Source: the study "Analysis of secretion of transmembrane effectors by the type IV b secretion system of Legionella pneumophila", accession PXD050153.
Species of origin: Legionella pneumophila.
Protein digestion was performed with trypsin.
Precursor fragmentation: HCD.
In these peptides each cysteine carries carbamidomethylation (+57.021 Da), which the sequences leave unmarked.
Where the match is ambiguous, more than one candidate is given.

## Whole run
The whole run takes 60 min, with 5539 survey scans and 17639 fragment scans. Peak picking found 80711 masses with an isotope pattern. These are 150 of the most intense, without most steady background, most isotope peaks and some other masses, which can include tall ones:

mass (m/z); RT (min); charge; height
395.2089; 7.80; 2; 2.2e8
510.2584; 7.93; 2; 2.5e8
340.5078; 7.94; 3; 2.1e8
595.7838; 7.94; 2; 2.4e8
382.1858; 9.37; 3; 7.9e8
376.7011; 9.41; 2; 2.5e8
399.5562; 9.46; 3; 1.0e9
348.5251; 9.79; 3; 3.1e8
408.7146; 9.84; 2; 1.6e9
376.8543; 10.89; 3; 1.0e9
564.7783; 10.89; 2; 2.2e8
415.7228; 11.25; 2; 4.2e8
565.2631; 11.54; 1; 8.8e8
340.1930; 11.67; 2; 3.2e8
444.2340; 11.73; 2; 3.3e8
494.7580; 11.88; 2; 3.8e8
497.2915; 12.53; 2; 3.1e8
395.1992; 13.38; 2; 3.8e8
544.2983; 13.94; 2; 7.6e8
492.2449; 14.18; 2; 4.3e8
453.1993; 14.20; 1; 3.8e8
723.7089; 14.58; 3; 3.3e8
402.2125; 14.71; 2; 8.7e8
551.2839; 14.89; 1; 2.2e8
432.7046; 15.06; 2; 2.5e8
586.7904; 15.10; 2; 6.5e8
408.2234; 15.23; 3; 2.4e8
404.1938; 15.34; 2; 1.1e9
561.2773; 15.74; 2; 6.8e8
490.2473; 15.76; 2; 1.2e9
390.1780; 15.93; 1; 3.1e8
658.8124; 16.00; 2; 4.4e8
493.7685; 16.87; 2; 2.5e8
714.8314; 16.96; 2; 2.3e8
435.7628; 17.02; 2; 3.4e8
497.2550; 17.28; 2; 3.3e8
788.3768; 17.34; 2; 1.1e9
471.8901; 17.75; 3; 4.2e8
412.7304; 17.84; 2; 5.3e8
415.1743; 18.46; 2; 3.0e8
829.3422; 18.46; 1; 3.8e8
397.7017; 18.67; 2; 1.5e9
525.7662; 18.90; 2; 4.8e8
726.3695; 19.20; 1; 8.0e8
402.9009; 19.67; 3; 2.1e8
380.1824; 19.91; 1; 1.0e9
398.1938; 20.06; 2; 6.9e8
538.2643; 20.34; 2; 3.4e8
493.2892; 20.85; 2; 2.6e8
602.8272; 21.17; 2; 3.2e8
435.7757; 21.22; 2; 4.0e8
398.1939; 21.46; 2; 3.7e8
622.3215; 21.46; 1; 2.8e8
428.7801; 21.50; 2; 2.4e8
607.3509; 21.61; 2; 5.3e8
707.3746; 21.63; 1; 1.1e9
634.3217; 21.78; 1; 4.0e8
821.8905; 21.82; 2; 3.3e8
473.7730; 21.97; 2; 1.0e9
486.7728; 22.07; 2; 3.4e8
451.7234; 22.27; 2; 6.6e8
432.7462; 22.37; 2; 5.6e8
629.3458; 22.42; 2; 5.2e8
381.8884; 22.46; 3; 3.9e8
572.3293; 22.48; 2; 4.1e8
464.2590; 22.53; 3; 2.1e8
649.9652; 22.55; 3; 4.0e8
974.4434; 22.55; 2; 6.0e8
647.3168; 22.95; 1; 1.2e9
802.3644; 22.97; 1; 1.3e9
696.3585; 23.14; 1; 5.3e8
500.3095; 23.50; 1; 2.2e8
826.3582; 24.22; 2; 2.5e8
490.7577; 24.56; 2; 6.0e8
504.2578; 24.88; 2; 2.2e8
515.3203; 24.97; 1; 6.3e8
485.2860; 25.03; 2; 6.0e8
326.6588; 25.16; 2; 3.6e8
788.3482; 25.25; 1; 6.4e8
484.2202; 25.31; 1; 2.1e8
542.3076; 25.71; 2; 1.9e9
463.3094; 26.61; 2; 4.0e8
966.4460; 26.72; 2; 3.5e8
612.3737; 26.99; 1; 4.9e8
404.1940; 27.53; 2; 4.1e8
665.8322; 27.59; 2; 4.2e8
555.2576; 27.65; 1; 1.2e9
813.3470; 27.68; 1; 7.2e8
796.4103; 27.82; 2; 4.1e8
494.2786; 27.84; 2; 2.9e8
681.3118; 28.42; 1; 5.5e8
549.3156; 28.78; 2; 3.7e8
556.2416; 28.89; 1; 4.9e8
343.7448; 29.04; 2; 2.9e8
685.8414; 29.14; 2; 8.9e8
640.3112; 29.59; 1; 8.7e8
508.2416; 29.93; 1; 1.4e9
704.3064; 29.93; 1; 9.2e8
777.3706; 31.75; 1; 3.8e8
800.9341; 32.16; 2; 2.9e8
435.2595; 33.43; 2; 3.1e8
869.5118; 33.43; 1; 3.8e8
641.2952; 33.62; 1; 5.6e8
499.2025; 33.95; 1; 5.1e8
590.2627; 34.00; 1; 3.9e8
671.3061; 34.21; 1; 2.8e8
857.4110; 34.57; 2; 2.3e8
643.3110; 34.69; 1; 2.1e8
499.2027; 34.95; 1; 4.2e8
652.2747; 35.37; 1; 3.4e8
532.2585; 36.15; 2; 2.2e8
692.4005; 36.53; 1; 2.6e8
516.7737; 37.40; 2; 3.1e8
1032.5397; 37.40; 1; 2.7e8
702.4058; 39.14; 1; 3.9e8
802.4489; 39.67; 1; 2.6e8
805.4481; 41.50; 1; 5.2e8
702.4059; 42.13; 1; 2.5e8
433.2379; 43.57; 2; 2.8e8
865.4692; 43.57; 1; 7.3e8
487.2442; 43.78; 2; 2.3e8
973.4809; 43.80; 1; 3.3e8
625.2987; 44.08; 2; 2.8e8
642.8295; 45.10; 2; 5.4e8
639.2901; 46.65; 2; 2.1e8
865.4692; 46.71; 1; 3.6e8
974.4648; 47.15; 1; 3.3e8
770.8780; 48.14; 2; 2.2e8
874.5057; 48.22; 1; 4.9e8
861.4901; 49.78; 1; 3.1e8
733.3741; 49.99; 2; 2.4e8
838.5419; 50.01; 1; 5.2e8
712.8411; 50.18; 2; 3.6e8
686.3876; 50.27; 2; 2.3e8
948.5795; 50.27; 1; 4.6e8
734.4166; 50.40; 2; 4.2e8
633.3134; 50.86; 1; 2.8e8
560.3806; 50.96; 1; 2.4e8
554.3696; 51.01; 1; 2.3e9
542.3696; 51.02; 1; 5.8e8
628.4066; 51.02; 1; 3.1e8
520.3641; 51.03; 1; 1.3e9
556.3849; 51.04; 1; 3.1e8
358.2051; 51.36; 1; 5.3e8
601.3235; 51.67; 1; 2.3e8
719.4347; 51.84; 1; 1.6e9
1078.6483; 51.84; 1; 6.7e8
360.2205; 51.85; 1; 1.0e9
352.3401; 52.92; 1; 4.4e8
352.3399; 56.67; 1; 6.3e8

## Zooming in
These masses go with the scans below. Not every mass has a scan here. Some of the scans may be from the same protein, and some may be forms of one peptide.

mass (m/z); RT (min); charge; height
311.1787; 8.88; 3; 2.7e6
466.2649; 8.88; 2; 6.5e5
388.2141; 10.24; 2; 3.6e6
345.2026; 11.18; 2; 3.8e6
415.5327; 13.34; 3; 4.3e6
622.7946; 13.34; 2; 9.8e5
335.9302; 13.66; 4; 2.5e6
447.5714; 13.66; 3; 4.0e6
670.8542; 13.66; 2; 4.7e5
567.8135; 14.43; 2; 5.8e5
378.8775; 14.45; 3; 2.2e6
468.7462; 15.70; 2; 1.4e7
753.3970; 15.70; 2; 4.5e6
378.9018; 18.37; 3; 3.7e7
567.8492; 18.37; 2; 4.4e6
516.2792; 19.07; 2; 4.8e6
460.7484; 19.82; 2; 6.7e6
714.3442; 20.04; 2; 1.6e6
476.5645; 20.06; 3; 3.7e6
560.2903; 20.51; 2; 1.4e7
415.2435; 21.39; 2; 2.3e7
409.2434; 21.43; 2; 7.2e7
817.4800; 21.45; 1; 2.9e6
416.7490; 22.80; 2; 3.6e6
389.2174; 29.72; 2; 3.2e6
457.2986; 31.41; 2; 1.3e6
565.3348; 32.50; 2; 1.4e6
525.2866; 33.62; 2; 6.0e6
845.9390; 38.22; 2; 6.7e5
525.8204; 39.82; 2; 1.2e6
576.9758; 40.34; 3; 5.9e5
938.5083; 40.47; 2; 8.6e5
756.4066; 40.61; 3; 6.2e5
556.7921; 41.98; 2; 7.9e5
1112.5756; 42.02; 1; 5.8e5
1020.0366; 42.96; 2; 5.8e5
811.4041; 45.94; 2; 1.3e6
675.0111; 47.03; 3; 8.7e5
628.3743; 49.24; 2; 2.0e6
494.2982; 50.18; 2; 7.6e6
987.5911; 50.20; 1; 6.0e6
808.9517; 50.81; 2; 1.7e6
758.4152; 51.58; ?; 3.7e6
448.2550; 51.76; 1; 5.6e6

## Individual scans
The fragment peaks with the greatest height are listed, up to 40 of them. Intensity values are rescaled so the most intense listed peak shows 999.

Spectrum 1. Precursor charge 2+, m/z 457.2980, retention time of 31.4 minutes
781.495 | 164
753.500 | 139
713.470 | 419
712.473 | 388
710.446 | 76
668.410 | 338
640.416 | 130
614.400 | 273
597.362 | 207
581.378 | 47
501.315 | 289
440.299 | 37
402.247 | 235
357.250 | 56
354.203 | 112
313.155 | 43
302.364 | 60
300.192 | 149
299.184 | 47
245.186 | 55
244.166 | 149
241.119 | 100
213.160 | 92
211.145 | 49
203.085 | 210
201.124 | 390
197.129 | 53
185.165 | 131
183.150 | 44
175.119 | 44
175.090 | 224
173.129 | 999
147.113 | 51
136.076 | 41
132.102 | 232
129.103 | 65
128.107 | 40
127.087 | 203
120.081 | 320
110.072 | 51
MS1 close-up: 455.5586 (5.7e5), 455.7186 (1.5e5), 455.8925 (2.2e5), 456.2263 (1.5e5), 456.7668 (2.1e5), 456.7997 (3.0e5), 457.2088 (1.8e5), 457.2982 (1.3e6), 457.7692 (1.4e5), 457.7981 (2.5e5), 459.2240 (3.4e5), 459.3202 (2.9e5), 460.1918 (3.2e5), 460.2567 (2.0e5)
Candidates:
1) SIVLVGIGR (99%)
Source protein: Lysosomal dipeptide transporter MFSD1 (JBJ86_09005, A0AAN5Q397)
Identified fragments: 173.129 a2, 175.119 y1, 185.165 int(IV-CO), 201.124 b2, 213.160 int(IV), 300.192 b3, 402.247 y4, 501.315 y5, 614.400 y6, 713.470 y7

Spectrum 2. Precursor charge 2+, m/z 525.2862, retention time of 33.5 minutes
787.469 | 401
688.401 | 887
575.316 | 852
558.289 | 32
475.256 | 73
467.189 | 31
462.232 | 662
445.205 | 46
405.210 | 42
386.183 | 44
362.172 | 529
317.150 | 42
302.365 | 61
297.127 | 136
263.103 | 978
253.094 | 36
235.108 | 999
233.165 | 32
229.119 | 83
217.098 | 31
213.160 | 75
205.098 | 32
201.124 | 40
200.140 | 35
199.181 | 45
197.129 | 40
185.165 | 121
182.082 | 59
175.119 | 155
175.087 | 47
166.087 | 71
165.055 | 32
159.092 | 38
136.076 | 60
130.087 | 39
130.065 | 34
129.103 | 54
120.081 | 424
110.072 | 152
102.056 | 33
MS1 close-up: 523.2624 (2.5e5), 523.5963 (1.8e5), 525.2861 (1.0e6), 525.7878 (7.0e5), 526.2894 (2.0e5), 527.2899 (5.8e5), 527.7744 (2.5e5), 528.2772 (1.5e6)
Candidates:
1) DFVILGTER (99%)
Source protein: Protein BatD (JBJ86_04035, A0AAN5PF87)
Identified fragments: 102.056 imm E, 120.081 imm F, 175.119 y1, 185.165 int(VI-CO), 213.160 int(VI), 235.108 a2, 263.103 b2, 362.172 b3, 405.210 y3, 445.205 y4-NH3, 462.232 y4, 475.256 b4, 558.289 y5-NH3, 575.316 y5, 688.401 y6, 787.469 y7

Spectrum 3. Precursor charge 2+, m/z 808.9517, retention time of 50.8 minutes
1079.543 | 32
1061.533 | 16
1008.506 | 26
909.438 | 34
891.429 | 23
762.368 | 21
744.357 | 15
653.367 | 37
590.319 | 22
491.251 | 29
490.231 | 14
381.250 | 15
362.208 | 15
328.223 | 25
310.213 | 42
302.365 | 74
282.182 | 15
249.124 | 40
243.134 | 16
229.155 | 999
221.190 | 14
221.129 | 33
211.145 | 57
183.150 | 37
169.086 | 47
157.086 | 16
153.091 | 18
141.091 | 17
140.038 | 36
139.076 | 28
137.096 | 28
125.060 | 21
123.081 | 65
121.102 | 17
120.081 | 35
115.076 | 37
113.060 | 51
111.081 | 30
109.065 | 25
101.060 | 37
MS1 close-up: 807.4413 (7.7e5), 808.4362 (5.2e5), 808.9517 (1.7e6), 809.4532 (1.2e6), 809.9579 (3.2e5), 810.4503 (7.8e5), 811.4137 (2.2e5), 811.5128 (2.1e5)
Candidates:
1) TFLEVGDFVAPLVPL (99%)
Source protein: Phosphatidylglycerol--prolipoprotein diacylglyceryl transferase (lgt, Q5ZRL2)
Identified fragments: 120.081 imm F, 211.145 y2-H2O, 221.129 a2, 229.155 y2, 243.134 int(LE), 249.124 b2, 282.182 int(APL), 310.213 y3-H2O, 328.223 y3, 362.208 b3, 381.250 int(VAPL), 491.251 b4, 590.319 b5, 744.357 b7-H2O, 762.368 b7, 891.429 b8-H2O, 909.438 b8, 1008.506 b9, 1061.533 b10-H2O, 1079.543 b10

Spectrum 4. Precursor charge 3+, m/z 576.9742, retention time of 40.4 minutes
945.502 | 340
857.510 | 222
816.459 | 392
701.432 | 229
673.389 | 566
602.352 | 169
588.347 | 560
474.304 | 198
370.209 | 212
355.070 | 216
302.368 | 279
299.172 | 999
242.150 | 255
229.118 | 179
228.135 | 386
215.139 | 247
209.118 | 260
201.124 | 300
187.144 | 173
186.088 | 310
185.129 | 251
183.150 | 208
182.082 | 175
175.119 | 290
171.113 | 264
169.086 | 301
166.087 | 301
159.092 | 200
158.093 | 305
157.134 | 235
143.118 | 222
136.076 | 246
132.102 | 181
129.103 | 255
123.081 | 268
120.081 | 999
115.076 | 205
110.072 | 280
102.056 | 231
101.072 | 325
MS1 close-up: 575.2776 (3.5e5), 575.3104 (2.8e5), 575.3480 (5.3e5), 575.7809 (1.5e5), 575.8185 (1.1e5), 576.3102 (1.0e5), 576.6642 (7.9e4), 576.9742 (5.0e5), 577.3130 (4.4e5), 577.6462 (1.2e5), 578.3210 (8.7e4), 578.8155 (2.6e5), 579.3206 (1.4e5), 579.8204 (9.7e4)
Candidates:
1) NAIAVSEVEDLNSVIR (90%)
Source protein: Phospholipase (NCTC12000_00639, A0A378K5C4)
Identified fragments: 102.056 imm E, 158.093 a2, 175.119 y1, 186.088 b2, 299.172 b3, 370.209 b4, 474.304 y4, 588.347 y5, 701.432 y6, 816.459 y7, 945.502 y8

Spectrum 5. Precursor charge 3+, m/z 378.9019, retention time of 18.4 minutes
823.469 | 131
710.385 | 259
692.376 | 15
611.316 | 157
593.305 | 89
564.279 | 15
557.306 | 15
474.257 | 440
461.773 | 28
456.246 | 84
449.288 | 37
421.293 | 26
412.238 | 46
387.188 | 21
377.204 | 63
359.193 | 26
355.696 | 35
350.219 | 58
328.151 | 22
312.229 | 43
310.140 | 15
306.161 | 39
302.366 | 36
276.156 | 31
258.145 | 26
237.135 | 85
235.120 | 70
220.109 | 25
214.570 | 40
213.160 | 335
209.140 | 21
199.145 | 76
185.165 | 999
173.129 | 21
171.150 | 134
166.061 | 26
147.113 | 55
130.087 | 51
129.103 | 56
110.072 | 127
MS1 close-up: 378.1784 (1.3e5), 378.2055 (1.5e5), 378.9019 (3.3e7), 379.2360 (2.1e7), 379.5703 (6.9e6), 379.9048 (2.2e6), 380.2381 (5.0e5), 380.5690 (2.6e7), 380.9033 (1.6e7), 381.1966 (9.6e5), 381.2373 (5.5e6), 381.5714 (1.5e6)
Candidates:
1) LVVIVHPTEK (99%)
Source protein: Small ribosomal subunit protein uS10 (rpsJ, Q5ZYP4)
Identified fragments: 110.072 imm H, 129.103 y1-H2O, 130.087 y1-NH3, 147.113 y1, 171.150 int(VV-CO), 185.165 a2, 199.145 int(VV), 209.140 int(VH-CO), 213.160 b2, 235.120 int(HP), 237.135 int(VH), 258.145 y2-H2O, 276.156 y2, 306.161 y5(2+), 310.140 int(PTE-H2O), 312.229 b3, 328.151 int(PTE), 350.219 int(IVH), 355.696 y6(2+), 359.193 y3-H2O, 377.204 y3, 412.238 y7(2+), 449.288 int(VIVH), 456.246 y4-H2O, 461.773 y8(2+), 474.257 y4, 593.305 y5-H2O, 611.316 y5, 692.376 y6-H2O, 710.385 y6, 823.469 y7

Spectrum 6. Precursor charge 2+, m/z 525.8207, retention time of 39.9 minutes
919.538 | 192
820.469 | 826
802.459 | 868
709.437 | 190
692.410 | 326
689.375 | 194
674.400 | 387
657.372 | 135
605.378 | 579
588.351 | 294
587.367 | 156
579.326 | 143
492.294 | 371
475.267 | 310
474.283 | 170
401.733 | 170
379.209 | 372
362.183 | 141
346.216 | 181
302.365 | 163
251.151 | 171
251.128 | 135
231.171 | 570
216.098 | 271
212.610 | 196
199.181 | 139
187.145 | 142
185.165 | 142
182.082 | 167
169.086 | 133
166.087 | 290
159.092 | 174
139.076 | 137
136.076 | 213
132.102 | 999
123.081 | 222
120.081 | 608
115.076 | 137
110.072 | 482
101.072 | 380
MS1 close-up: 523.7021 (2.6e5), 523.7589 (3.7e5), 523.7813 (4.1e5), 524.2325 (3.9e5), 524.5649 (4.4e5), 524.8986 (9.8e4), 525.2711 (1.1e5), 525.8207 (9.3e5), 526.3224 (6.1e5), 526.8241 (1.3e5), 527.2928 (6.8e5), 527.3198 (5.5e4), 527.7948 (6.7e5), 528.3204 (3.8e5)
Candidates:
1) QLHLLSQVL (99%)
Source protein: Protein BatD (JBJ86_04035, A0AAN5PF87)
Identified fragments: 101.072 a1, 110.072 imm H, 132.102 y1, 216.098 int(SQ), 231.171 y2, 251.151 int(LH), 362.183 b3-NH3, 379.209 b3, 401.733 b7-H2O(2+), 474.283 b4-H2O, 475.267 b4-NH3, 492.294 b4, 587.367 b5-H2O, 588.351 b5-NH3, 605.378 b5, 674.400 b6-H2O, 692.410 b6, 802.459 b7-H2O, 820.469 b7, 919.538 b8

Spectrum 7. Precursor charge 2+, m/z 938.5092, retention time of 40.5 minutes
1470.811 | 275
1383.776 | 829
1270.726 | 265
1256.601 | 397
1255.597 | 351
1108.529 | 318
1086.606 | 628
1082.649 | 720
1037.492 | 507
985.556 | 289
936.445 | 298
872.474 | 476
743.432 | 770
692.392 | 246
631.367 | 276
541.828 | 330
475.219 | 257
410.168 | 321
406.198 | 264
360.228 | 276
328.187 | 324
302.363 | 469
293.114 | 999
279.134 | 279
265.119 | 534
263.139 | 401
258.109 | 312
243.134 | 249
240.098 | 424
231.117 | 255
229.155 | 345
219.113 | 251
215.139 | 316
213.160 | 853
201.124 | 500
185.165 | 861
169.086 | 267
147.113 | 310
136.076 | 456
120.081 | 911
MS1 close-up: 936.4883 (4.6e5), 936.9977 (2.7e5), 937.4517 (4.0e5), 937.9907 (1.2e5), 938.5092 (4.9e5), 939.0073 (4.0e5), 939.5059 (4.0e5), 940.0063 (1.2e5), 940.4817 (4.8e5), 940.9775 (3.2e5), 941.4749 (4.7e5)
Candidates:
1) EYISPSLTIEPAIESVK (90%)
Source protein: Class I SAM-dependent methyltransferase (JBJ86_03265, A0AAN5PEX7)
Identified fragments: 136.076 imm Y, 147.113 y1, 229.155 y2-NH3, 265.119 a2, 293.114 b2, 406.198 b3, 475.219 b4-H2O, 692.392 y13(2+), 743.432 y7, 872.474 y8, 985.556 y9, 1086.606 y10, 1383.776 y13, 1470.811 y14

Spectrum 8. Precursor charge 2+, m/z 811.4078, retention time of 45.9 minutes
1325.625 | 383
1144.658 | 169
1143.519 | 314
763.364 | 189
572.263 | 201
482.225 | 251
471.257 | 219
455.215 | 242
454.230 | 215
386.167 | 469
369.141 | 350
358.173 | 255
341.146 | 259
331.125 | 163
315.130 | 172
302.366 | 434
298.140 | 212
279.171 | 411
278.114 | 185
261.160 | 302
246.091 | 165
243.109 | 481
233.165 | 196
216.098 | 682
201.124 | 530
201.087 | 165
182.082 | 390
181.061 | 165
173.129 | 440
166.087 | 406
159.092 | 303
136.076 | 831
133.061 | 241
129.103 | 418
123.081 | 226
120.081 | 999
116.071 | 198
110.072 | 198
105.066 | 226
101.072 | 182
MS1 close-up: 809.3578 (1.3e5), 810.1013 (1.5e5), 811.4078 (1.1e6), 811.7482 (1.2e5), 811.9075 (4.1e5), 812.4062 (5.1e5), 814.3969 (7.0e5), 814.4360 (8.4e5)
Candidates: unassigned

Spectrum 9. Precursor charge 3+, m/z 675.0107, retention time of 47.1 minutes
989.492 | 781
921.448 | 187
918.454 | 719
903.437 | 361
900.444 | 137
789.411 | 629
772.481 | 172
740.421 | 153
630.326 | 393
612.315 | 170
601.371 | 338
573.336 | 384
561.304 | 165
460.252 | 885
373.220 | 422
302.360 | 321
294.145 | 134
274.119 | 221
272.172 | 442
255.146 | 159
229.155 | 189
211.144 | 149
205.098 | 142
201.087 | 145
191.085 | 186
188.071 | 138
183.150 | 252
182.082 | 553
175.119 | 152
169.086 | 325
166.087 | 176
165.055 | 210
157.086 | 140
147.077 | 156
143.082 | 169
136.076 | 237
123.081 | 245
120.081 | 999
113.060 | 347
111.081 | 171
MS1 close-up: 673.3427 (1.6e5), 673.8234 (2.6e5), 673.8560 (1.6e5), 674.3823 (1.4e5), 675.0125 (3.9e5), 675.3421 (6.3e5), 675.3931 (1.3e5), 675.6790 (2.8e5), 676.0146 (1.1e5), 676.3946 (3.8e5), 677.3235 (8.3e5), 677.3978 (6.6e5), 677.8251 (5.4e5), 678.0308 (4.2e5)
Candidates:
1) QGFSPIFGSLAEDTISTPR (99%)
Source protein: DUF1574 domain-containing protein (C3928_04640, A0A2S6F1M0)
Identified fragments: 120.081 imm F, 175.119 y1, 183.150 int(PI-CO), 201.087 int(AE), 205.098 int(GF), 211.144 int(PI), 255.146 y2-NH3, 272.172 y2, 373.220 y3, 460.252 y4, 573.336 y5, 612.315 b6-H2O, 630.326 b6, 789.411 y7, 900.444 y8-H2O, 903.437 b9-H2O, 918.454 y8, 921.448 b9, 989.492 y9

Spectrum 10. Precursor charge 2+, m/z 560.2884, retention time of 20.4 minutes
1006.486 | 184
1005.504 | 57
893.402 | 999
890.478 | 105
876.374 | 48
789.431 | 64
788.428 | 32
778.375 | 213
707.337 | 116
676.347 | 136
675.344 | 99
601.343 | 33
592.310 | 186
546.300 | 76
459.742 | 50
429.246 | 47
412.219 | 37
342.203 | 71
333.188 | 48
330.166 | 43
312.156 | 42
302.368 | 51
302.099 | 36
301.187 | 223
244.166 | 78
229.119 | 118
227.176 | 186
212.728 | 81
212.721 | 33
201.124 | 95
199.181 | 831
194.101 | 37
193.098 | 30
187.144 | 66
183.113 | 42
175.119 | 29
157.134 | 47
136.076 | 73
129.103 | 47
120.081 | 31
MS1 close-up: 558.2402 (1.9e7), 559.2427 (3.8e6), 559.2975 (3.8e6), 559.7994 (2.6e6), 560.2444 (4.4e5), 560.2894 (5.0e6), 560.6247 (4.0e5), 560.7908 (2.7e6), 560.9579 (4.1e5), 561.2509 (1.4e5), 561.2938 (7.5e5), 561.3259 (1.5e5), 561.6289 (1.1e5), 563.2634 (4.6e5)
Candidates:
1) LLDADYQGPK (99%)
Source protein: Protein BatD (JBJ86_04035, A0AAN5PF87)
Identified fragments: 129.103 y1-H2O, 136.076 imm Y, 199.181 a2, 201.124 int(LD-CO), 227.176 b2, 229.119 int(LD), 244.166 y2, 301.187 y3, 302.099 int(DAD), 342.203 b3, 412.219 y4-NH3, 429.246 y4, 592.310 y5, 707.337 y6, 778.375 y7, 876.374 y8-NH3, 893.402 y8, 1006.486 y9

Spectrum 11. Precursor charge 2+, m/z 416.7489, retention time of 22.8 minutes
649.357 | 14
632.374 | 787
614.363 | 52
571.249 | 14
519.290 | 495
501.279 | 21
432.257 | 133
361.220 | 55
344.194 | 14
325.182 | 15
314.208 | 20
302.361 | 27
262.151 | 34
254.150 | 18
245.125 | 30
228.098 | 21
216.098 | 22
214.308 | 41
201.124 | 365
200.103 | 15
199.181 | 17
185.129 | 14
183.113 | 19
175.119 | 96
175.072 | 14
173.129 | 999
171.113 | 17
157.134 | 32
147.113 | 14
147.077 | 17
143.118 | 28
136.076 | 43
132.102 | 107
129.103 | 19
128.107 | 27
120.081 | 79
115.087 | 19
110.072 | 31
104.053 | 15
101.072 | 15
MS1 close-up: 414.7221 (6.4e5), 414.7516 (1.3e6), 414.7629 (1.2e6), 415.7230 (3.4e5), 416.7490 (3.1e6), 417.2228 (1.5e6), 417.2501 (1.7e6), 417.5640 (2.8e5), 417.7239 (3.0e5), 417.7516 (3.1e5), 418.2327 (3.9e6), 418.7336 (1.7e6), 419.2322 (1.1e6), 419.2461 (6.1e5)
Candidates:
1) SILSAVSR (95%)
Source protein: Type IV secretion protein Dot (Q8RNN0)
Identified fragments: 143.118 int(AV-CO), 171.113 int(AV), 173.129 a2, 175.119 y1, 183.113 b2-H2O, 201.124 b2, 245.125 y2-NH3, 262.151 y2, 314.208 b3, 344.194 y3-NH3, 361.220 y3, 432.257 y4, 501.279 y5-H2O, 519.290 y5, 614.363 y6-H2O, 632.374 y6

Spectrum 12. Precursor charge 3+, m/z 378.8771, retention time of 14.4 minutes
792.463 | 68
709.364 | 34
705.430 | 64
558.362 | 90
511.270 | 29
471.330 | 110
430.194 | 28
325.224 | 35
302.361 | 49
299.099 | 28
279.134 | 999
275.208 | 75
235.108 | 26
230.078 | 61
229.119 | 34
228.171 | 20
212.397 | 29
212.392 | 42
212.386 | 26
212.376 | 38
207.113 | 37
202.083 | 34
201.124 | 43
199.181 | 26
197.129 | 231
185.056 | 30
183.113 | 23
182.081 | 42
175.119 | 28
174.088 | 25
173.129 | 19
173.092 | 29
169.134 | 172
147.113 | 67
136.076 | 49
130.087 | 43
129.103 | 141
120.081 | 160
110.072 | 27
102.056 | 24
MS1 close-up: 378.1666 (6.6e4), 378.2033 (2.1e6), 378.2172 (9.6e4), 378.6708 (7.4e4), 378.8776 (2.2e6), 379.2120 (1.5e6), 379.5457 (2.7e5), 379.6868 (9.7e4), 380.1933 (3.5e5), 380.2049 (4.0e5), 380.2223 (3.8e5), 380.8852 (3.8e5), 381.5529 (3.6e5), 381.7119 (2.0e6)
Candidates:
1) IDNSFSPVKK (99%)
Source protein: DNA-directed RNA polymerase subunit alpha (rpoA, Q5ZYL8)
Identified fragments: 120.081 imm F, 129.103 y1-H2O, 130.087 y1-NH3, 147.113 y1, 201.124 a2, 229.119 b2, 275.208 y2, 325.224 int(PVK), 430.194 b4, 471.330 y4, 511.270 y9(2+), 558.362 y5, 705.430 y6, 792.463 y7

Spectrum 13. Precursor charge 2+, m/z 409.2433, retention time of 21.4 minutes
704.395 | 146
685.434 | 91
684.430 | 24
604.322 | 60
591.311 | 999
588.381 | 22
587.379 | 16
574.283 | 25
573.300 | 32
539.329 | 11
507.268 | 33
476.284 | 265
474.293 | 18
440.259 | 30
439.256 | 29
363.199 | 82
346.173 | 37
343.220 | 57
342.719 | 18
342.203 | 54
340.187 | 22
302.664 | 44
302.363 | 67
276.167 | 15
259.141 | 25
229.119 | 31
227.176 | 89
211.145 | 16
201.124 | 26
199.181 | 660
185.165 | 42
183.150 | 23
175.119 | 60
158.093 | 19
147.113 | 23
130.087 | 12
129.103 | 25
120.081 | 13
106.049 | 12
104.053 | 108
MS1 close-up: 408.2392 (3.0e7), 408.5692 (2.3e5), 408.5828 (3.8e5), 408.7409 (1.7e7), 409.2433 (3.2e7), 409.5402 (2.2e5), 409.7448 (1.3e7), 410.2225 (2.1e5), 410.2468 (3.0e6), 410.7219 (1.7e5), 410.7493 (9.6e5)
Candidates:
1) LIDLSTR (99%)
Source protein: Small ribosomal subunit protein uS10 (rpsJ, Q5ZYP4)
Identified fragments: 158.093 y1-NH3, 175.119 y1, 199.181 a2, 201.124 int(LS), 227.176 b2, 229.119 int(ID), 259.141 y2-NH3, 276.167 y2, 342.203 b3, 346.173 y3-NH3, 363.199 y3, 476.284 y4, 573.300 y5-H2O, 574.283 y5-NH3, 591.311 y5, 704.395 y6

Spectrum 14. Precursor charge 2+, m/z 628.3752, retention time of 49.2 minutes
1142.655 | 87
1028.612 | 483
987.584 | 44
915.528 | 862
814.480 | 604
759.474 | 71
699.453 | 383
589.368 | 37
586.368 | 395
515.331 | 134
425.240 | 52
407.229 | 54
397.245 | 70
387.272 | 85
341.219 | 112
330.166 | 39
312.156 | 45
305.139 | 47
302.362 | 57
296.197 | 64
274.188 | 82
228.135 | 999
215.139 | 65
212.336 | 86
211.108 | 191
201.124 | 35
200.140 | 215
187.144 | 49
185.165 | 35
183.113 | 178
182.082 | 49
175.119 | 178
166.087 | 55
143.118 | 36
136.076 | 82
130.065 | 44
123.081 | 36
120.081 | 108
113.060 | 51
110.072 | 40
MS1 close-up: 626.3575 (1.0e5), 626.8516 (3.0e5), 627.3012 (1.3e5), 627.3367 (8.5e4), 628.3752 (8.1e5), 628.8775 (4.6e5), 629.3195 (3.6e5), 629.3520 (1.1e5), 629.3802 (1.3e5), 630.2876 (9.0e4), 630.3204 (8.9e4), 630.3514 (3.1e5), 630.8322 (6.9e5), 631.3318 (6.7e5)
Candidates:
1) LNLTDLAQLVR (99%)
Source protein: Protein BatD (JBJ86_04035, A0AAN5PF87)
Identified fragments: 175.119 y1, 187.144 int(LT-CO), 200.140 a2, 211.108 b2-NH3, 215.139 int(LT), 228.135 b2, 274.188 y2, 312.156 int(LTD-H2O), 330.166 int(LTD), 341.219 b3, 387.272 y3, 425.240 b4-NH3, 515.331 y4, 586.368 y5, 699.453 y6, 814.480 y7, 915.528 y8, 1028.612 y9, 1142.655 y10

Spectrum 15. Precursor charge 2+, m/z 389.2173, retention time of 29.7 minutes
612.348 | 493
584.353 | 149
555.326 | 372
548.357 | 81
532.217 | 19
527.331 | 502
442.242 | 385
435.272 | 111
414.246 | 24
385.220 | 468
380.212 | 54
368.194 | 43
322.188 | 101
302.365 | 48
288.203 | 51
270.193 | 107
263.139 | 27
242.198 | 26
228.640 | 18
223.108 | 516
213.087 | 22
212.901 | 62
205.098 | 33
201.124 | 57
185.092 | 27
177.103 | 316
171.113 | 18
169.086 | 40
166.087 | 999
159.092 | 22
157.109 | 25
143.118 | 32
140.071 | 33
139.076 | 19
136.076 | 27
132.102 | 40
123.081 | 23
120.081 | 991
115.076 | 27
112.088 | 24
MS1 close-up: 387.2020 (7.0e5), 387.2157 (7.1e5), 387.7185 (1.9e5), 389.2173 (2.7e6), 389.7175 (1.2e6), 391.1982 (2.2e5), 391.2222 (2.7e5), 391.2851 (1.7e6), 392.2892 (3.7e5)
Candidates:
1) VERGIGF (80%)
Source protein: DNA-directed RNA polymerase subunit alpha (rpoA, Q5ZYL8), if the peptide is right
Identified fragments: 112.088 imm R-NH3, 120.081 imm F, 143.118 int(GI-CO), 166.087 y1, 171.113 int(GI), 201.124 a2, 205.098 y2-H2O, 223.108 y2, 368.194 b3-NH3, 380.212 p-H2O(2+), 385.220 b3, 414.246 a4, 442.242 b4, 527.331 a5, 555.326 b5, 584.353 a6, 612.348 b6

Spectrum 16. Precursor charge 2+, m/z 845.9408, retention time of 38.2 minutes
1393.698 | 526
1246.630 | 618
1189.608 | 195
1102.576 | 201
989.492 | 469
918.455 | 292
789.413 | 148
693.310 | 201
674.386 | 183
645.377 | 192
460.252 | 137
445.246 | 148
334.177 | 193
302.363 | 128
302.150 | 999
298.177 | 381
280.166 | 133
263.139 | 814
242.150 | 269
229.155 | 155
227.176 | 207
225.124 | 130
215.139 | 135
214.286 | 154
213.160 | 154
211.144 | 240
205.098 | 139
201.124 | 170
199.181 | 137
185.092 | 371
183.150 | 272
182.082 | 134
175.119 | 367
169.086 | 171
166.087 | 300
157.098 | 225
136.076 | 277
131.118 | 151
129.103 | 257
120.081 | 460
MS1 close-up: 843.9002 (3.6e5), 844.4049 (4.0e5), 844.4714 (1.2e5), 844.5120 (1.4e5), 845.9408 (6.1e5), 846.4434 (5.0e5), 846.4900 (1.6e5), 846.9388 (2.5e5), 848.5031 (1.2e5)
Compared with scan 9, this peptide measures about 332.14 Da lighter. Recurring here: that scan's y1, y4, y7, y8 and y9. Shifted by that mass: scan 9's b6 to 298.177 (b3 here).
Candidates:
1) SPIFGSLAEDTISTPR (99%)
Source protein: DUF1574 domain-containing protein (C3928_04640, A0A2S6F1M0)
Identified fragments: 120.081 imm F, 157.098 a2, 175.119 y1, 183.150 int(PI-CO), 185.092 b2, 201.124 int(SL), 205.098 int(FG), 211.144 int(PI), 215.139 int(TI), 280.166 b3-H2O, 298.177 b3, 445.246 b4, 460.252 y4, 674.386 y6, 789.413 y7, 918.455 y8, 989.492 y9, 1102.576 y10, 1189.608 y11, 1246.630 y12, 1393.698 y13

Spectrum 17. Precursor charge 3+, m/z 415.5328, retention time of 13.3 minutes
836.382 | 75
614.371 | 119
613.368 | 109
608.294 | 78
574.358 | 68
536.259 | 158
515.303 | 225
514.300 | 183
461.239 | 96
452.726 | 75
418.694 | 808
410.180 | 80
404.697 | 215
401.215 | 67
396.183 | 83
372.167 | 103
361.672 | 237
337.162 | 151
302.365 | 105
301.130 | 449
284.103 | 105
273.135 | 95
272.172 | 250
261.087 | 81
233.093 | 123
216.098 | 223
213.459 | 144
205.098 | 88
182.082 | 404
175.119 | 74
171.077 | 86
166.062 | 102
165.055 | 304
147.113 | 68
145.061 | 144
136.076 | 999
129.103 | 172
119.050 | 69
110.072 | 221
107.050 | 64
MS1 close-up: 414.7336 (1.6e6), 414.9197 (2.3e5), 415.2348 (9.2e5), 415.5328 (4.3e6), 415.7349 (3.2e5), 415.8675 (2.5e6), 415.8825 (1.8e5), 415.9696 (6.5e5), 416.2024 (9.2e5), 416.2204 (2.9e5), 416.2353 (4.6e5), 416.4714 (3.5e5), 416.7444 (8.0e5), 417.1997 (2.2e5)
Candidates:
1) YHAVHNNINY (99%)
Source protein: Protein BatD (JBJ86_04035, A0AAN5PF87)
Identified fragments: 110.072 imm H, 136.076 imm Y, 182.082 y1, 273.135 a2, 301.130 b2, 361.672 b6(2+), 372.167 b3, 410.180 b7-NH3(2+), 418.694 b7(2+), 608.294 b5, 836.382 b7

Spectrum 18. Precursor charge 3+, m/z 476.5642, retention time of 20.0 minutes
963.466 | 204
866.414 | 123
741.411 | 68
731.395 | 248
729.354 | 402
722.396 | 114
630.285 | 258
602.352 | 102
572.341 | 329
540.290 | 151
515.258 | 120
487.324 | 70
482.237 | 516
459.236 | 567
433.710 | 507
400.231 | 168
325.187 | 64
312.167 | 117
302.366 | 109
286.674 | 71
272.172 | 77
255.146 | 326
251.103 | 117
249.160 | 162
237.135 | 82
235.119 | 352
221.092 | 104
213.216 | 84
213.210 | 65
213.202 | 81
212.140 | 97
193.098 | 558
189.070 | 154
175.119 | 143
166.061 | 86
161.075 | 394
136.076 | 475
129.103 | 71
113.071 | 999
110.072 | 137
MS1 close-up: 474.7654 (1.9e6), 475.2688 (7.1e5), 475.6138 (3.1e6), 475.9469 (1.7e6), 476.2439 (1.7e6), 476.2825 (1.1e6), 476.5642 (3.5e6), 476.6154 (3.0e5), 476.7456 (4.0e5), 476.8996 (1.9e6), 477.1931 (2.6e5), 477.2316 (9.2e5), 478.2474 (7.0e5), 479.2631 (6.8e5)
Candidates:
1) GMIYPHVDDQPR (99%)
Source protein: Phosphatidylglycerol--prolipoprotein diacylglyceryl transferase (lgt, Q5ZRL2)
Identified fragments: 110.072 imm H, 136.076 imm Y, 161.075 a2, 175.119 y1, 189.070 b2, 235.119 int(PH), 237.135 int(HV), 255.146 y2-NH3, 272.172 y2, 400.231 y3, 433.710 y7(2+), 482.237 y8(2+), 515.258 y4, 630.285 y5, 729.354 y6, 866.414 y7, 963.466 y8

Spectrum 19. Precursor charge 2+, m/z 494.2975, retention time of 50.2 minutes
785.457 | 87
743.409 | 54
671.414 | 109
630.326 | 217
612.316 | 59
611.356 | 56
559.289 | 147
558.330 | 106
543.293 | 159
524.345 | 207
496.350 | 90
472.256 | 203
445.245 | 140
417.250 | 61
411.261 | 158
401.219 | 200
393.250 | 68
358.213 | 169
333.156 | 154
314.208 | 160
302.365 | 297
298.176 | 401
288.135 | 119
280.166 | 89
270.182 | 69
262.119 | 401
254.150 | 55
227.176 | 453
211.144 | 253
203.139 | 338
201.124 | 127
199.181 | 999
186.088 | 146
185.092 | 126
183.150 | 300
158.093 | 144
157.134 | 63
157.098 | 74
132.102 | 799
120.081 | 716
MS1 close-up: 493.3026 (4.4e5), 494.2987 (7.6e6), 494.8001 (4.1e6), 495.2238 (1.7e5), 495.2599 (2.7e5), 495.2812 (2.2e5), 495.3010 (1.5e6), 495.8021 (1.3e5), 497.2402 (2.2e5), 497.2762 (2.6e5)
Candidates:
1) IISPIFNAL (99%)
Source protein: Protein BatD (JBJ86_04035, A0AAN5PF87)
Identified fragments: 120.081 imm F, 132.102 y1, 157.098 int(SP-CO), 158.093 int(NA-CO), 183.150 int(PI-CO), 185.092 int(SP), 186.088 int(NA), 199.181 a2, 201.124 int(IS), 203.139 y2, 211.144 int(PI), 227.176 b2, 262.119 int(FN), 280.166 int(ISP-H2O), 298.176 int(ISP), 314.208 b3, 333.156 int(FNA), 358.213 int(PIF), 393.250 b4-H2O, 411.261 b4, 445.245 int(SPIF), 472.256 int(PIFN), 496.350 a5, 524.345 b5, 543.293 int(PIFNA), 671.414 b6, 743.409 y7-H2O, 785.457 b7

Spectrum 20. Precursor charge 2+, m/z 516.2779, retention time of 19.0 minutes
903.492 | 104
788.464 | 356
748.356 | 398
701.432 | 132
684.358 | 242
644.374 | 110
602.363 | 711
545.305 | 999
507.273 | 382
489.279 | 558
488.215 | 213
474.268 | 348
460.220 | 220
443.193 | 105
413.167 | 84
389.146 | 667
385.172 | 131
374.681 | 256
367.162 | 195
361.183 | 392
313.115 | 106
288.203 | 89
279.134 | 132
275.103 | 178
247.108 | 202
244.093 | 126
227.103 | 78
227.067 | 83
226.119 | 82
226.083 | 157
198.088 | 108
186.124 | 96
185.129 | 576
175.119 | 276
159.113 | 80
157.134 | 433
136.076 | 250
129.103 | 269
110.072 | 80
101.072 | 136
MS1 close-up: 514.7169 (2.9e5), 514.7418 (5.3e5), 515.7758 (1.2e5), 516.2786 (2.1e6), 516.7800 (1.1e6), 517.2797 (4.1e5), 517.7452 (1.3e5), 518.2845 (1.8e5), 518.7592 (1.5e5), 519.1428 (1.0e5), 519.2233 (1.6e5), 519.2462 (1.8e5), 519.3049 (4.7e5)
Candidates:
1) QDSVISNIR (99%)
Source protein: MFS transporter (JBK99_03400, A0A4T1ZNK9)
Identified fragments: 101.072 a1, 175.119 y1, 226.083 b2-H2O, 227.067 b2-NH3, 244.093 b2, 288.203 y2, 313.115 b3-H2O, 413.167 b4-NH3, 489.279 y4, 507.273 p-H2O(2+), 602.363 y5, 701.432 y6, 788.464 y7, 903.492 y8

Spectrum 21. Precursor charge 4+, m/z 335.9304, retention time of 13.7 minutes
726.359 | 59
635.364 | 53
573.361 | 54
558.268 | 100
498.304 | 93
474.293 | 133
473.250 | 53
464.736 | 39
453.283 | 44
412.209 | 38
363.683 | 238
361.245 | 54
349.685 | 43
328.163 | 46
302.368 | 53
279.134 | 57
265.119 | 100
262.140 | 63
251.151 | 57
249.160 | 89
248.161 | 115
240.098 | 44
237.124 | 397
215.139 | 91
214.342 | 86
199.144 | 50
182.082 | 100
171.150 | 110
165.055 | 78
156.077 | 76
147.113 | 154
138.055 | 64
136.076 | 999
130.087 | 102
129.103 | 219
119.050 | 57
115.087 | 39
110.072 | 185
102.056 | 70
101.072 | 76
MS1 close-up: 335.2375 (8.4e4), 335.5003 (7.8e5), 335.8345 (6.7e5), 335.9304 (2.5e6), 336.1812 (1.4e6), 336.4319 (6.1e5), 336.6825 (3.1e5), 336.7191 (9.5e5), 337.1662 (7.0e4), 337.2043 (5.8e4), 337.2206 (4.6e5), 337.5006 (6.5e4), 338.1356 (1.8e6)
Candidates:
1) TYLEQAHHLTK (99%)
Source protein: Lysosomal dipeptide transporter MFSD1 (JBJ86_09005, A0AAN5Q397)
Identified fragments: 101.072 imm Q, 102.056 imm E, 110.072 imm H, 129.103 y1-H2O, 130.087 y1-NH3, 136.076 imm Y, 147.113 y1, 215.139 int(LT), 237.124 a2, 248.161 y2, 251.151 int(HL), 265.119 b2, 361.245 y3, 473.250 y8-H2O(2+), 498.304 y4, 635.364 y5

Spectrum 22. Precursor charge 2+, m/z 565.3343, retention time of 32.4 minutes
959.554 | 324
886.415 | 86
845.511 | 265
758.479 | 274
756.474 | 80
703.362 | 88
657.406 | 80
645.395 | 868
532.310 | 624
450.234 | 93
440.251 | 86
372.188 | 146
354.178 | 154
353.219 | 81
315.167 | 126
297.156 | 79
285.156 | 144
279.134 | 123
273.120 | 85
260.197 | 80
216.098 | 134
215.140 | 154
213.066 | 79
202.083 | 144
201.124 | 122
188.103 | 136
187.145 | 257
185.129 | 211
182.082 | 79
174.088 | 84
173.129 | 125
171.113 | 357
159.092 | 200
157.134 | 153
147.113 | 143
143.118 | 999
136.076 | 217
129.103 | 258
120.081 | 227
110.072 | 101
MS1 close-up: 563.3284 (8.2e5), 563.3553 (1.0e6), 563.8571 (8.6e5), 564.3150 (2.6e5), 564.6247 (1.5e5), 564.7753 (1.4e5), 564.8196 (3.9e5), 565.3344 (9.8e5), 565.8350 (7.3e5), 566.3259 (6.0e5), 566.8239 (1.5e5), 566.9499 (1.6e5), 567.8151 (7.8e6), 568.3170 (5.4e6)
Candidates:
1) GINSLIGNTLK (99%)
Source protein: Type IV secretion protein Dot (Q8RNN0)
Identified fragments: 129.103 y1-H2O, 143.118 a2, 147.113 y1, 171.113 b2, 173.129 int(SL-CO), 174.088 int(NS-CO), 187.145 int(TL-CO), 188.103 int(NT-CO), 201.124 int(SL), 202.083 int(NS), 215.140 int(TL), 216.098 int(NT), 260.197 y2, 273.120 int(GNT), 285.156 b3, 297.156 int(INS-H2O), 315.167 int(INS), 354.178 b4-H2O, 372.188 b4, 532.310 y5, 645.395 y6, 758.479 y7, 845.511 y8, 959.554 y9

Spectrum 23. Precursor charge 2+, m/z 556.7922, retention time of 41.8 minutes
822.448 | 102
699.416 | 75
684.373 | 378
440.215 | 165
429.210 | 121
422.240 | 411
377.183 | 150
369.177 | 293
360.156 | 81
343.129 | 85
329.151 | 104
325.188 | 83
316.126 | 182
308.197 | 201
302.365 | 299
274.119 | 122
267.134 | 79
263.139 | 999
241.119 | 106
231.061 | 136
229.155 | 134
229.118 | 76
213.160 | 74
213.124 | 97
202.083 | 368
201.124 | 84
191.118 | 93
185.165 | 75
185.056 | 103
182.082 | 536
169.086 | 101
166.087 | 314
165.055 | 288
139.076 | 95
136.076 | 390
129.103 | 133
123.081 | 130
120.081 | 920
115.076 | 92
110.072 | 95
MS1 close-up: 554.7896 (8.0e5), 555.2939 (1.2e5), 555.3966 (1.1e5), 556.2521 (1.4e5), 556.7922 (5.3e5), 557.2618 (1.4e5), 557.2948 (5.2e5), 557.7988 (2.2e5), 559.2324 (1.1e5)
Candidates:
1) NSNLPPINPF (99%)
Source protein: Protein BatD (JBJ86_04035, A0AAN5PF87)
Identified fragments: 120.081 imm F, 166.087 y1, 185.056 b2-NH3, 202.083 b2, 263.139 y2, 308.197 int(LPP), 316.126 b3, 325.188 int(NLP), 360.156 y3-NH3, 377.183 y3, 422.240 int(NLPP), 429.210 b4, 684.373 y6

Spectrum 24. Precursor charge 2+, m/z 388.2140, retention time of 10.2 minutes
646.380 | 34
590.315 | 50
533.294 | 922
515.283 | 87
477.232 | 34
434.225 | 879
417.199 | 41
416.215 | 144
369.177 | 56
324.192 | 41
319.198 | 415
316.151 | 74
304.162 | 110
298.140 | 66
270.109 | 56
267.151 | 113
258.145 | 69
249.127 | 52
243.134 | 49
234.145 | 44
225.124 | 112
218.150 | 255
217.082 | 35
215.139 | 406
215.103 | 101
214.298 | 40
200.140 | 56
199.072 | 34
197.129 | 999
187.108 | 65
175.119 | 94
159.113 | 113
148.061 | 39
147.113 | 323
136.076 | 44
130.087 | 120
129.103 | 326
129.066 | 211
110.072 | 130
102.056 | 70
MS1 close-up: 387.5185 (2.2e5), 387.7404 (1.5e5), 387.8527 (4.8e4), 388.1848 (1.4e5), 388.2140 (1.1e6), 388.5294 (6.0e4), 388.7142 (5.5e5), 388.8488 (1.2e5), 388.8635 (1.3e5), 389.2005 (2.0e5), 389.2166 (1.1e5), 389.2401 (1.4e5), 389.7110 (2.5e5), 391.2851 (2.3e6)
Candidates:
1) EIVDTAK (99%)
Source protein: Small ribosomal subunit protein uS10 (rpsJ, Q5ZYP4)
Identified fragments: 102.056 a1, 129.103 y1-H2O, 130.087 y1-NH3, 147.113 y1, 187.108 int(VD-CO), 199.072 int(DT-H2O), 200.140 y2-H2O, 215.103 int(VD), 215.139 a2, 217.082 int(DT), 218.150 y2, 225.124 b2-H2O, 243.134 b2, 258.145 y5-H2O(2+), 267.151 y5(2+), 298.140 int(VDT-H2O), 316.151 int(VDT), 319.198 y3, 324.192 b3-H2O, 416.215 y4-H2O, 417.199 y4-NH3, 434.225 y4, 515.283 y5-H2O, 533.294 y5, 646.380 y6

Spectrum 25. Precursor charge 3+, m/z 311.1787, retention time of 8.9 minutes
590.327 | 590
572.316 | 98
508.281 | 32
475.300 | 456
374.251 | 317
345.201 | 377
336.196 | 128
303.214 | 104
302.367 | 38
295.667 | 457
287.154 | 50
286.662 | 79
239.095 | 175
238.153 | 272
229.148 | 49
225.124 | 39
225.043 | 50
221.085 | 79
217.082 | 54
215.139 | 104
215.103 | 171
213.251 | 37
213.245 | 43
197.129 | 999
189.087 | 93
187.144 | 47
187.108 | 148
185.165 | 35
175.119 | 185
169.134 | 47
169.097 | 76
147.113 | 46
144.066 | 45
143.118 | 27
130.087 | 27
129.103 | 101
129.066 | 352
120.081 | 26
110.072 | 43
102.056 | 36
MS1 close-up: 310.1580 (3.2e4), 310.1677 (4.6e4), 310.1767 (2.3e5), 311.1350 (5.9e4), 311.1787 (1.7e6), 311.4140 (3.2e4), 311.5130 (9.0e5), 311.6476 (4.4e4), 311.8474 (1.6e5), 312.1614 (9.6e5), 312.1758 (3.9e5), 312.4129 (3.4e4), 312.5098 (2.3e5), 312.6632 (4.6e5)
Against scan 24, this peptide measures about 156.10 Da heavier. Shifted by that mass, divided by the ion's charge: scan 24's y1 to 303.214 (y2 here), y2 to 374.251 (y3 here), y3 to 475.300 (y4 here), y4 to 590.327 (y5 here), y5(2+) to 345.201 (y6(2+) here).
Candidates:
1) EIVDTAKR (99%)
Source protein: Small ribosomal subunit protein uS10 (rpsJ, Q5ZYP4)
Identified fragments: 102.056 a1, 175.119 y1, 187.108 int(VD-CO), 189.087 int(DT-CO), 215.103 int(VD), 215.139 a2, 217.082 int(DT), 225.124 b2-H2O, 229.148 y4-H2O(2+), 238.153 y4(2+), 286.662 y5-H2O(2+), 287.154 y5-NH3(2+), 295.667 y5(2+), 303.214 y2, 336.196 y6-H2O(2+), 345.201 y6(2+), 374.251 y3, 475.300 y4, 572.316 y5-H2O, 590.327 y5

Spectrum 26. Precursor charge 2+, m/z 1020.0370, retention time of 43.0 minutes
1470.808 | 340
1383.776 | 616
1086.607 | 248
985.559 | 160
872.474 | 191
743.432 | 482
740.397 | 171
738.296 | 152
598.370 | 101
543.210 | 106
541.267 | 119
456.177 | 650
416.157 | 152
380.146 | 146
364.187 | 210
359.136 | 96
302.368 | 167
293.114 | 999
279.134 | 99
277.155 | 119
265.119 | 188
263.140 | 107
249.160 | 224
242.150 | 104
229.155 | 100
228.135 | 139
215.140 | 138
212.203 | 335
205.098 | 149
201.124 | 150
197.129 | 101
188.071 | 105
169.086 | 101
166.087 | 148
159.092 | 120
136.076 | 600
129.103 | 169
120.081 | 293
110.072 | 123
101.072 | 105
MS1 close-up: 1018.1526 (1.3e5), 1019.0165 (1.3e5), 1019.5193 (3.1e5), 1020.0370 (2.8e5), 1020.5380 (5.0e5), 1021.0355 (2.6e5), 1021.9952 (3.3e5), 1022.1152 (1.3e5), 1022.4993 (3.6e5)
Against scan 7, the neutral mass is about 163.06 Da heavier. Recurring here: scan 7's y7, y8, y9, y10, y13 and y14. Moved by the same mass: that scan's b2 to 456.177 (b3 here).
Candidates:
1) YEYISPSLTIEPAIESVK (90%)
Source protein: Class I SAM-dependent methyltransferase (JBJ86_03265, A0AAN5PEX7)
Identified fragments: 129.103 y1-H2O, 136.076 imm Y, 197.129 int(LT-H2O), 201.124 int(IS), 215.140 int(LT), 229.155 y2-NH3, 249.160 int(YI-CO), 265.119 a2, 277.155 int(YI), 293.114 b2, 364.187 int(YIS), 456.177 b3, 743.432 y7, 872.474 y8, 985.559 y9, 1086.607 y10, 1383.776 y13, 1470.808 y14

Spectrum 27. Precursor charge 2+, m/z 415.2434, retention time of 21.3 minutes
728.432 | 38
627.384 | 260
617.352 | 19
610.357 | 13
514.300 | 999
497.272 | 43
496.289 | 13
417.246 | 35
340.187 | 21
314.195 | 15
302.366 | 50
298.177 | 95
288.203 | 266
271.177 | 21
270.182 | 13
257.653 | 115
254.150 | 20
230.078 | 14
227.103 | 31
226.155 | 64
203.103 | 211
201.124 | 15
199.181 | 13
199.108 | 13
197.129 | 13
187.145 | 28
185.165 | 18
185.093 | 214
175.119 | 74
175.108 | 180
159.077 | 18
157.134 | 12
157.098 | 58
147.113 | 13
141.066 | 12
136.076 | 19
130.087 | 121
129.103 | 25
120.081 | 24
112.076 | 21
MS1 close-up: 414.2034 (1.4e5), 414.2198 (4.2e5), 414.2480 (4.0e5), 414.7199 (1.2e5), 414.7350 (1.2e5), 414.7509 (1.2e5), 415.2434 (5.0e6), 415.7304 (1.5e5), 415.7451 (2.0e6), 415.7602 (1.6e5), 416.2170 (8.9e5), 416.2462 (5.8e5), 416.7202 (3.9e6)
Candidates:
1) TTIPELR (99%)
Source protein: Protein BatD (JBJ86_04035, A0AAN5PF87)
Identified fragments: 175.108 a2, 175.119 y1, 185.093 b2-H2O, 199.108 int(PE-CO), 203.103 b2, 227.103 int(PE), 257.653 y4(2+), 271.177 y2-NH3, 288.203 y2, 298.177 b3-H2O, 314.195 y5(2+), 340.187 int(IPE), 417.246 y3, 496.289 y4-H2O, 497.272 y4-NH3, 514.300 y4, 610.357 y5-NH3, 627.384 y5, 728.432 y6

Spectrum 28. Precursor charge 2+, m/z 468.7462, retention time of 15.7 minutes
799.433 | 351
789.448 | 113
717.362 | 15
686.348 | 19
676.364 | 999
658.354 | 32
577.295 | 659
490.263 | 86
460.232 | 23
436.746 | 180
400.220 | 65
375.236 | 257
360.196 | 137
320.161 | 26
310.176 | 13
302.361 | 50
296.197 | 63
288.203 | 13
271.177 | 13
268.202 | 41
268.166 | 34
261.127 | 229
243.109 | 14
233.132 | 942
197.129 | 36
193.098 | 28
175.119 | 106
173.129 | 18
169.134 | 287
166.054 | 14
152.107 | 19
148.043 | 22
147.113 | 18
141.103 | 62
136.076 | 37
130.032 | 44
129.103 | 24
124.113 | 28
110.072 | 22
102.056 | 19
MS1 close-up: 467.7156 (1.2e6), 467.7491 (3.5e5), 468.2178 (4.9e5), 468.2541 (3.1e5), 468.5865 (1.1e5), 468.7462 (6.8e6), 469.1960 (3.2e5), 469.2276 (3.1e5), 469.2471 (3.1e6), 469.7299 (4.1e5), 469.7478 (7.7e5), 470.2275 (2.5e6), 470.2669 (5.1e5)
Candidates:
1) M[+15.9949]IVSDSIR (99%)
Source protein: DUF1574 domain-containing protein (C3928_04640, A0A2S6F1M0)
Identified fragments: 175.119 y1, 197.129 b2-CH4SO, 233.132 a2, 261.127 b2, 271.177 y2-NH3, 288.203 y2, 296.197 b3-CH4SO, 360.196 b3, 375.236 y3, 436.746 p-CH4SO(2+), 460.232 p-NH3(2+), 490.263 y4, 577.295 y5, 658.354 y6-H2O, 676.364 y6, 789.448 y7

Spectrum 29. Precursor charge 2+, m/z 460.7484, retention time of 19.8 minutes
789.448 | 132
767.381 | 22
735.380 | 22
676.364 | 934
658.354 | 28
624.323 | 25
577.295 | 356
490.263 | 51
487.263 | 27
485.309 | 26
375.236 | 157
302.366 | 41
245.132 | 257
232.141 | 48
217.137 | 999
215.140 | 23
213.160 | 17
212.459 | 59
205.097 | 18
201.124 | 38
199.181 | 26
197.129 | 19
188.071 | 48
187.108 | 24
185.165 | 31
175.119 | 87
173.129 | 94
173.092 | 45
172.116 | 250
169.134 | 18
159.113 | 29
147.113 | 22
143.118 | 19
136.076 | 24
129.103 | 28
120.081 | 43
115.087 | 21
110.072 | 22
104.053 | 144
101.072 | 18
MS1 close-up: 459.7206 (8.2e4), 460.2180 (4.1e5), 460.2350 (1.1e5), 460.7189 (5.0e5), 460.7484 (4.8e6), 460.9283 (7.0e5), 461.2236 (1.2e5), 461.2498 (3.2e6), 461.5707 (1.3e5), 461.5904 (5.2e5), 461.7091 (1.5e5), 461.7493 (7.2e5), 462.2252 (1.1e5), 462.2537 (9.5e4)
Compared with scan 28, the neutral mass is about 16.00 Da lighter. The peaks in common include scan 28's y1, y3, y4, y5, y6 and y7. Shifted by that mass: that scan's b2 to 245.132.
Candidates:
1) MIVSDSIR (99%)
Source protein: DUF1574 domain-containing protein (C3928_04640, A0A2S6F1M0)
Identified fragments: 104.053 imm M, 159.113 int(VS-CO), 173.129 int(SI-CO), 175.119 y1, 185.165 int(IV-CO), 187.108 int(VS), 201.124 int(SI), 213.160 int(IV), 217.137 a2, 245.132 b2, 375.236 y3, 490.263 y4, 577.295 y5, 658.354 y6-H2O, 676.364 y6, 789.448 y7

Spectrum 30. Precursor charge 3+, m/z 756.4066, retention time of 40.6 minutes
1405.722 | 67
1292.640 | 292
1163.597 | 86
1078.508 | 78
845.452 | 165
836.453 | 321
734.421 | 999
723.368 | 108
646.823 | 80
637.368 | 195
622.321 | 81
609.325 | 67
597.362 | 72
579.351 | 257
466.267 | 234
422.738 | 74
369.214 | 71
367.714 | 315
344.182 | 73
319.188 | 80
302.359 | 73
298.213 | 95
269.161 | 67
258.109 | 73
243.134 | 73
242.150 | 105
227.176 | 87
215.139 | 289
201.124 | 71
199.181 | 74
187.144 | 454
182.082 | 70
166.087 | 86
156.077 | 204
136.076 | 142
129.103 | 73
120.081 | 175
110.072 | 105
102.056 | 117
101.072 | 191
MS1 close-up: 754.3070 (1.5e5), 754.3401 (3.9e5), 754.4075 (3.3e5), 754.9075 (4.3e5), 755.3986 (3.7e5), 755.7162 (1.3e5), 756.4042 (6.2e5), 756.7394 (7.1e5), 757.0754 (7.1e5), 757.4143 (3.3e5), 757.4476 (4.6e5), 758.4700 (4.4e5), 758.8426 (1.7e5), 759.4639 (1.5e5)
Candidates:
1) TLEIEHLPTEEIQPPSLAIH (99%)
Source protein: Type IV secretion protein Dot (Q8RNN0)
Identified fragments: 101.072 imm Q, 102.056 imm E, 110.072 imm H, 156.077 y1, 187.144 a2, 201.124 int(SL), 215.139 b2, 242.150 int(IQ), 243.134 int(LE), 269.161 y2, 298.213 int(LAI), 319.188 y6(2+), 344.182 b3, 367.714 y7(2+), 369.214 int(PSLA), 422.738 y8-H2O(2+), 466.267 int(PPSLA), 579.351 int(PPSLAI), 637.368 y6, 646.823 b11(2+), 723.368 b6, 734.421 y7, 836.453 b7, 845.452 y8-NH3, 1163.597 b10, 1292.640 b11, 1405.722 b12

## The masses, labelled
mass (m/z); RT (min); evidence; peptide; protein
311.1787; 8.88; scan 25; EIVDTAKR; rpsJ
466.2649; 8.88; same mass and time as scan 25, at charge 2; EIVDTAKR; rpsJ
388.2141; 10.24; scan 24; EIVDTAK; rpsJ
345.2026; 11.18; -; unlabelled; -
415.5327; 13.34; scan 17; YHAVHNNINY; Protein BatD (A0AAN5PF87)
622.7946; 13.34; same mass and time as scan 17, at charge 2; YHAVHNNINY; Protein BatD (A0AAN5PF87)
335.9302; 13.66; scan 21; TYLEQAHHLTK; Lysosomal dipeptide transporter MFSD1 (A0AAN5Q397)
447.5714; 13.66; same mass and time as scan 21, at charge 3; TYLEQAHHLTK; Lysosomal dipeptide transporter MFSD1 (A0AAN5Q397)
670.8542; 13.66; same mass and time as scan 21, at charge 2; TYLEQAHHLTK; Lysosomal dipeptide transporter MFSD1 (A0AAN5Q397)
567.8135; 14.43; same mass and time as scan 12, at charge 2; IDNSFSPVKK; rpoA
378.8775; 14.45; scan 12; IDNSFSPVKK; rpoA
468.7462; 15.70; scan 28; M[+15.9949]IVSDSIR; DUF1574 domain-containing protein (A0A2S6F1M0)
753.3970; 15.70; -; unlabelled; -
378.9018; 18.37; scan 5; LVVIVHPTEK; rpsJ
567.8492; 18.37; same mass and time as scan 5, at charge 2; LVVIVHPTEK; rpsJ
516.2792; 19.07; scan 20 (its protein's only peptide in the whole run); QDSVISNIR; MFS transporter (A0A4T1ZNK9) (rests on one peptide)
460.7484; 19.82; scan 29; MIVSDSIR; DUF1574 domain-containing protein (A0A2S6F1M0)
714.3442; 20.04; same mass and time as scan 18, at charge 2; GMIYPHVDDQPR; lgt
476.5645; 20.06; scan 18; GMIYPHVDDQPR; lgt
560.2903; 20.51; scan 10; LLDADYQGPK; Protein BatD (A0AAN5PF87)
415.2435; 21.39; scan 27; TTIPELR; Protein BatD (A0AAN5PF87)
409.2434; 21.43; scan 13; LIDLSTR; rpsJ
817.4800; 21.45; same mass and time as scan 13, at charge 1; LIDLSTR; rpsJ
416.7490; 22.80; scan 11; SILSAVSR; Type IV secretion protein Dot (Q8RNN0)
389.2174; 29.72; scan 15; VERGIGF (uncertain); rpoA, if the peptide is right
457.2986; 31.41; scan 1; SIVLVGIGR; Lysosomal dipeptide transporter MFSD1 (A0AAN5Q397)
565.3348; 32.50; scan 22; GINSLIGNTLK; Type IV secretion protein Dot (Q8RNN0)
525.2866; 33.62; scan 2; DFVILGTER; Protein BatD (A0AAN5PF87)
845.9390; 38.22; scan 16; SPIFGSLAEDTISTPR; DUF1574 domain-containing protein (A0A2S6F1M0)
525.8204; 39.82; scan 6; QLHLLSQVL; Protein BatD (A0AAN5PF87)
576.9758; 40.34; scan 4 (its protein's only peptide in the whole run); NAIAVSEVEDLNSVIR; Phospholipase (A0A378K5C4) (rests on one peptide)
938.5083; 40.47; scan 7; EYISPSLTIEPAIESVK; Class I SAM-dependent methyltransferase (A0AAN5PEX7)
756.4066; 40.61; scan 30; TLEIEHLPTEEIQPPSLAIH; Type IV secretion protein Dot (Q8RNN0)
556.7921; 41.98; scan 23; NSNLPPINPF; Protein BatD (A0AAN5PF87)
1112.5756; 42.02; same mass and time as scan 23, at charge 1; NSNLPPINPF; Protein BatD (A0AAN5PF87)
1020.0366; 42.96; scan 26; YEYISPSLTIEPAIESVK; Class I SAM-dependent methyltransferase (A0AAN5PEX7)
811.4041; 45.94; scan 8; unlabelled; -
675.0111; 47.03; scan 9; QGFSPIFGSLAEDTISTPR; DUF1574 domain-containing protein (A0A2S6F1M0)
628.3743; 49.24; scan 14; LNLTDLAQLVR; Protein BatD (A0AAN5PF87)
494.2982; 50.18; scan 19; IISPIFNAL; Protein BatD (A0AAN5PF87)
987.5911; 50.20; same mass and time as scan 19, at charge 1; IISPIFNAL; Protein BatD (A0AAN5PF87)
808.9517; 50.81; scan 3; TFLEVGDFVAPLVPL; lgt
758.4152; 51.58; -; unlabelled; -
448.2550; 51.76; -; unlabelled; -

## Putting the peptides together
- Scans 1 and 21: 2 peptides of Lysosomal dipeptide transporter MFSD1 (JBJ86_09005, A0AAN5Q397). These scans cover residues 107-115 and 249-259 of its 425 residues.
- Scans 2, 6, 10, 14, 17, 19, 23 and 27: 8 peptides of Protein BatD (JBJ86_04035, A0AAN5PF87). These scans cover residues 62-70, 166-175, 190-199, 218-226, 346-352, 486-496, 503-511 and 543-552 of its 552 residues.
- Scans 3 and 18: 2 peptides of Phosphatidylglycerol--prolipoprotein diacylglyceryl transferase (lgt, Q5ZRL2). These scans cover residues 119-133 and 158-169 of its 256 residues.
- Scans 5, 13, 24 and 25: 4 peptides of Small ribosomal subunit protein uS10 (rpsJ, Q5ZYP4). These scans cover residues 18-32 and 74-83 of its 105 residues.
- Scans 7 and 26: 2 peptides of Class I SAM-dependent methyltransferase (JBJ86_03265, A0AAN5PEX7). These scans cover residues 218-235 of its 247 residues.
- Scans 9, 16, 28 and 29: 3 peptides of DUF1574 domain-containing protein (C3928_04640, A0A2S6F1M0). These scans cover residues 57-64 and 228-246 of its 388 residues.
- Scans 11, 22 and 30: 3 peptides of Type IV secretion protein Dot (Q8RNN0). These scans cover residues 2-9, 161-171 and 215-234 of its 234 residues.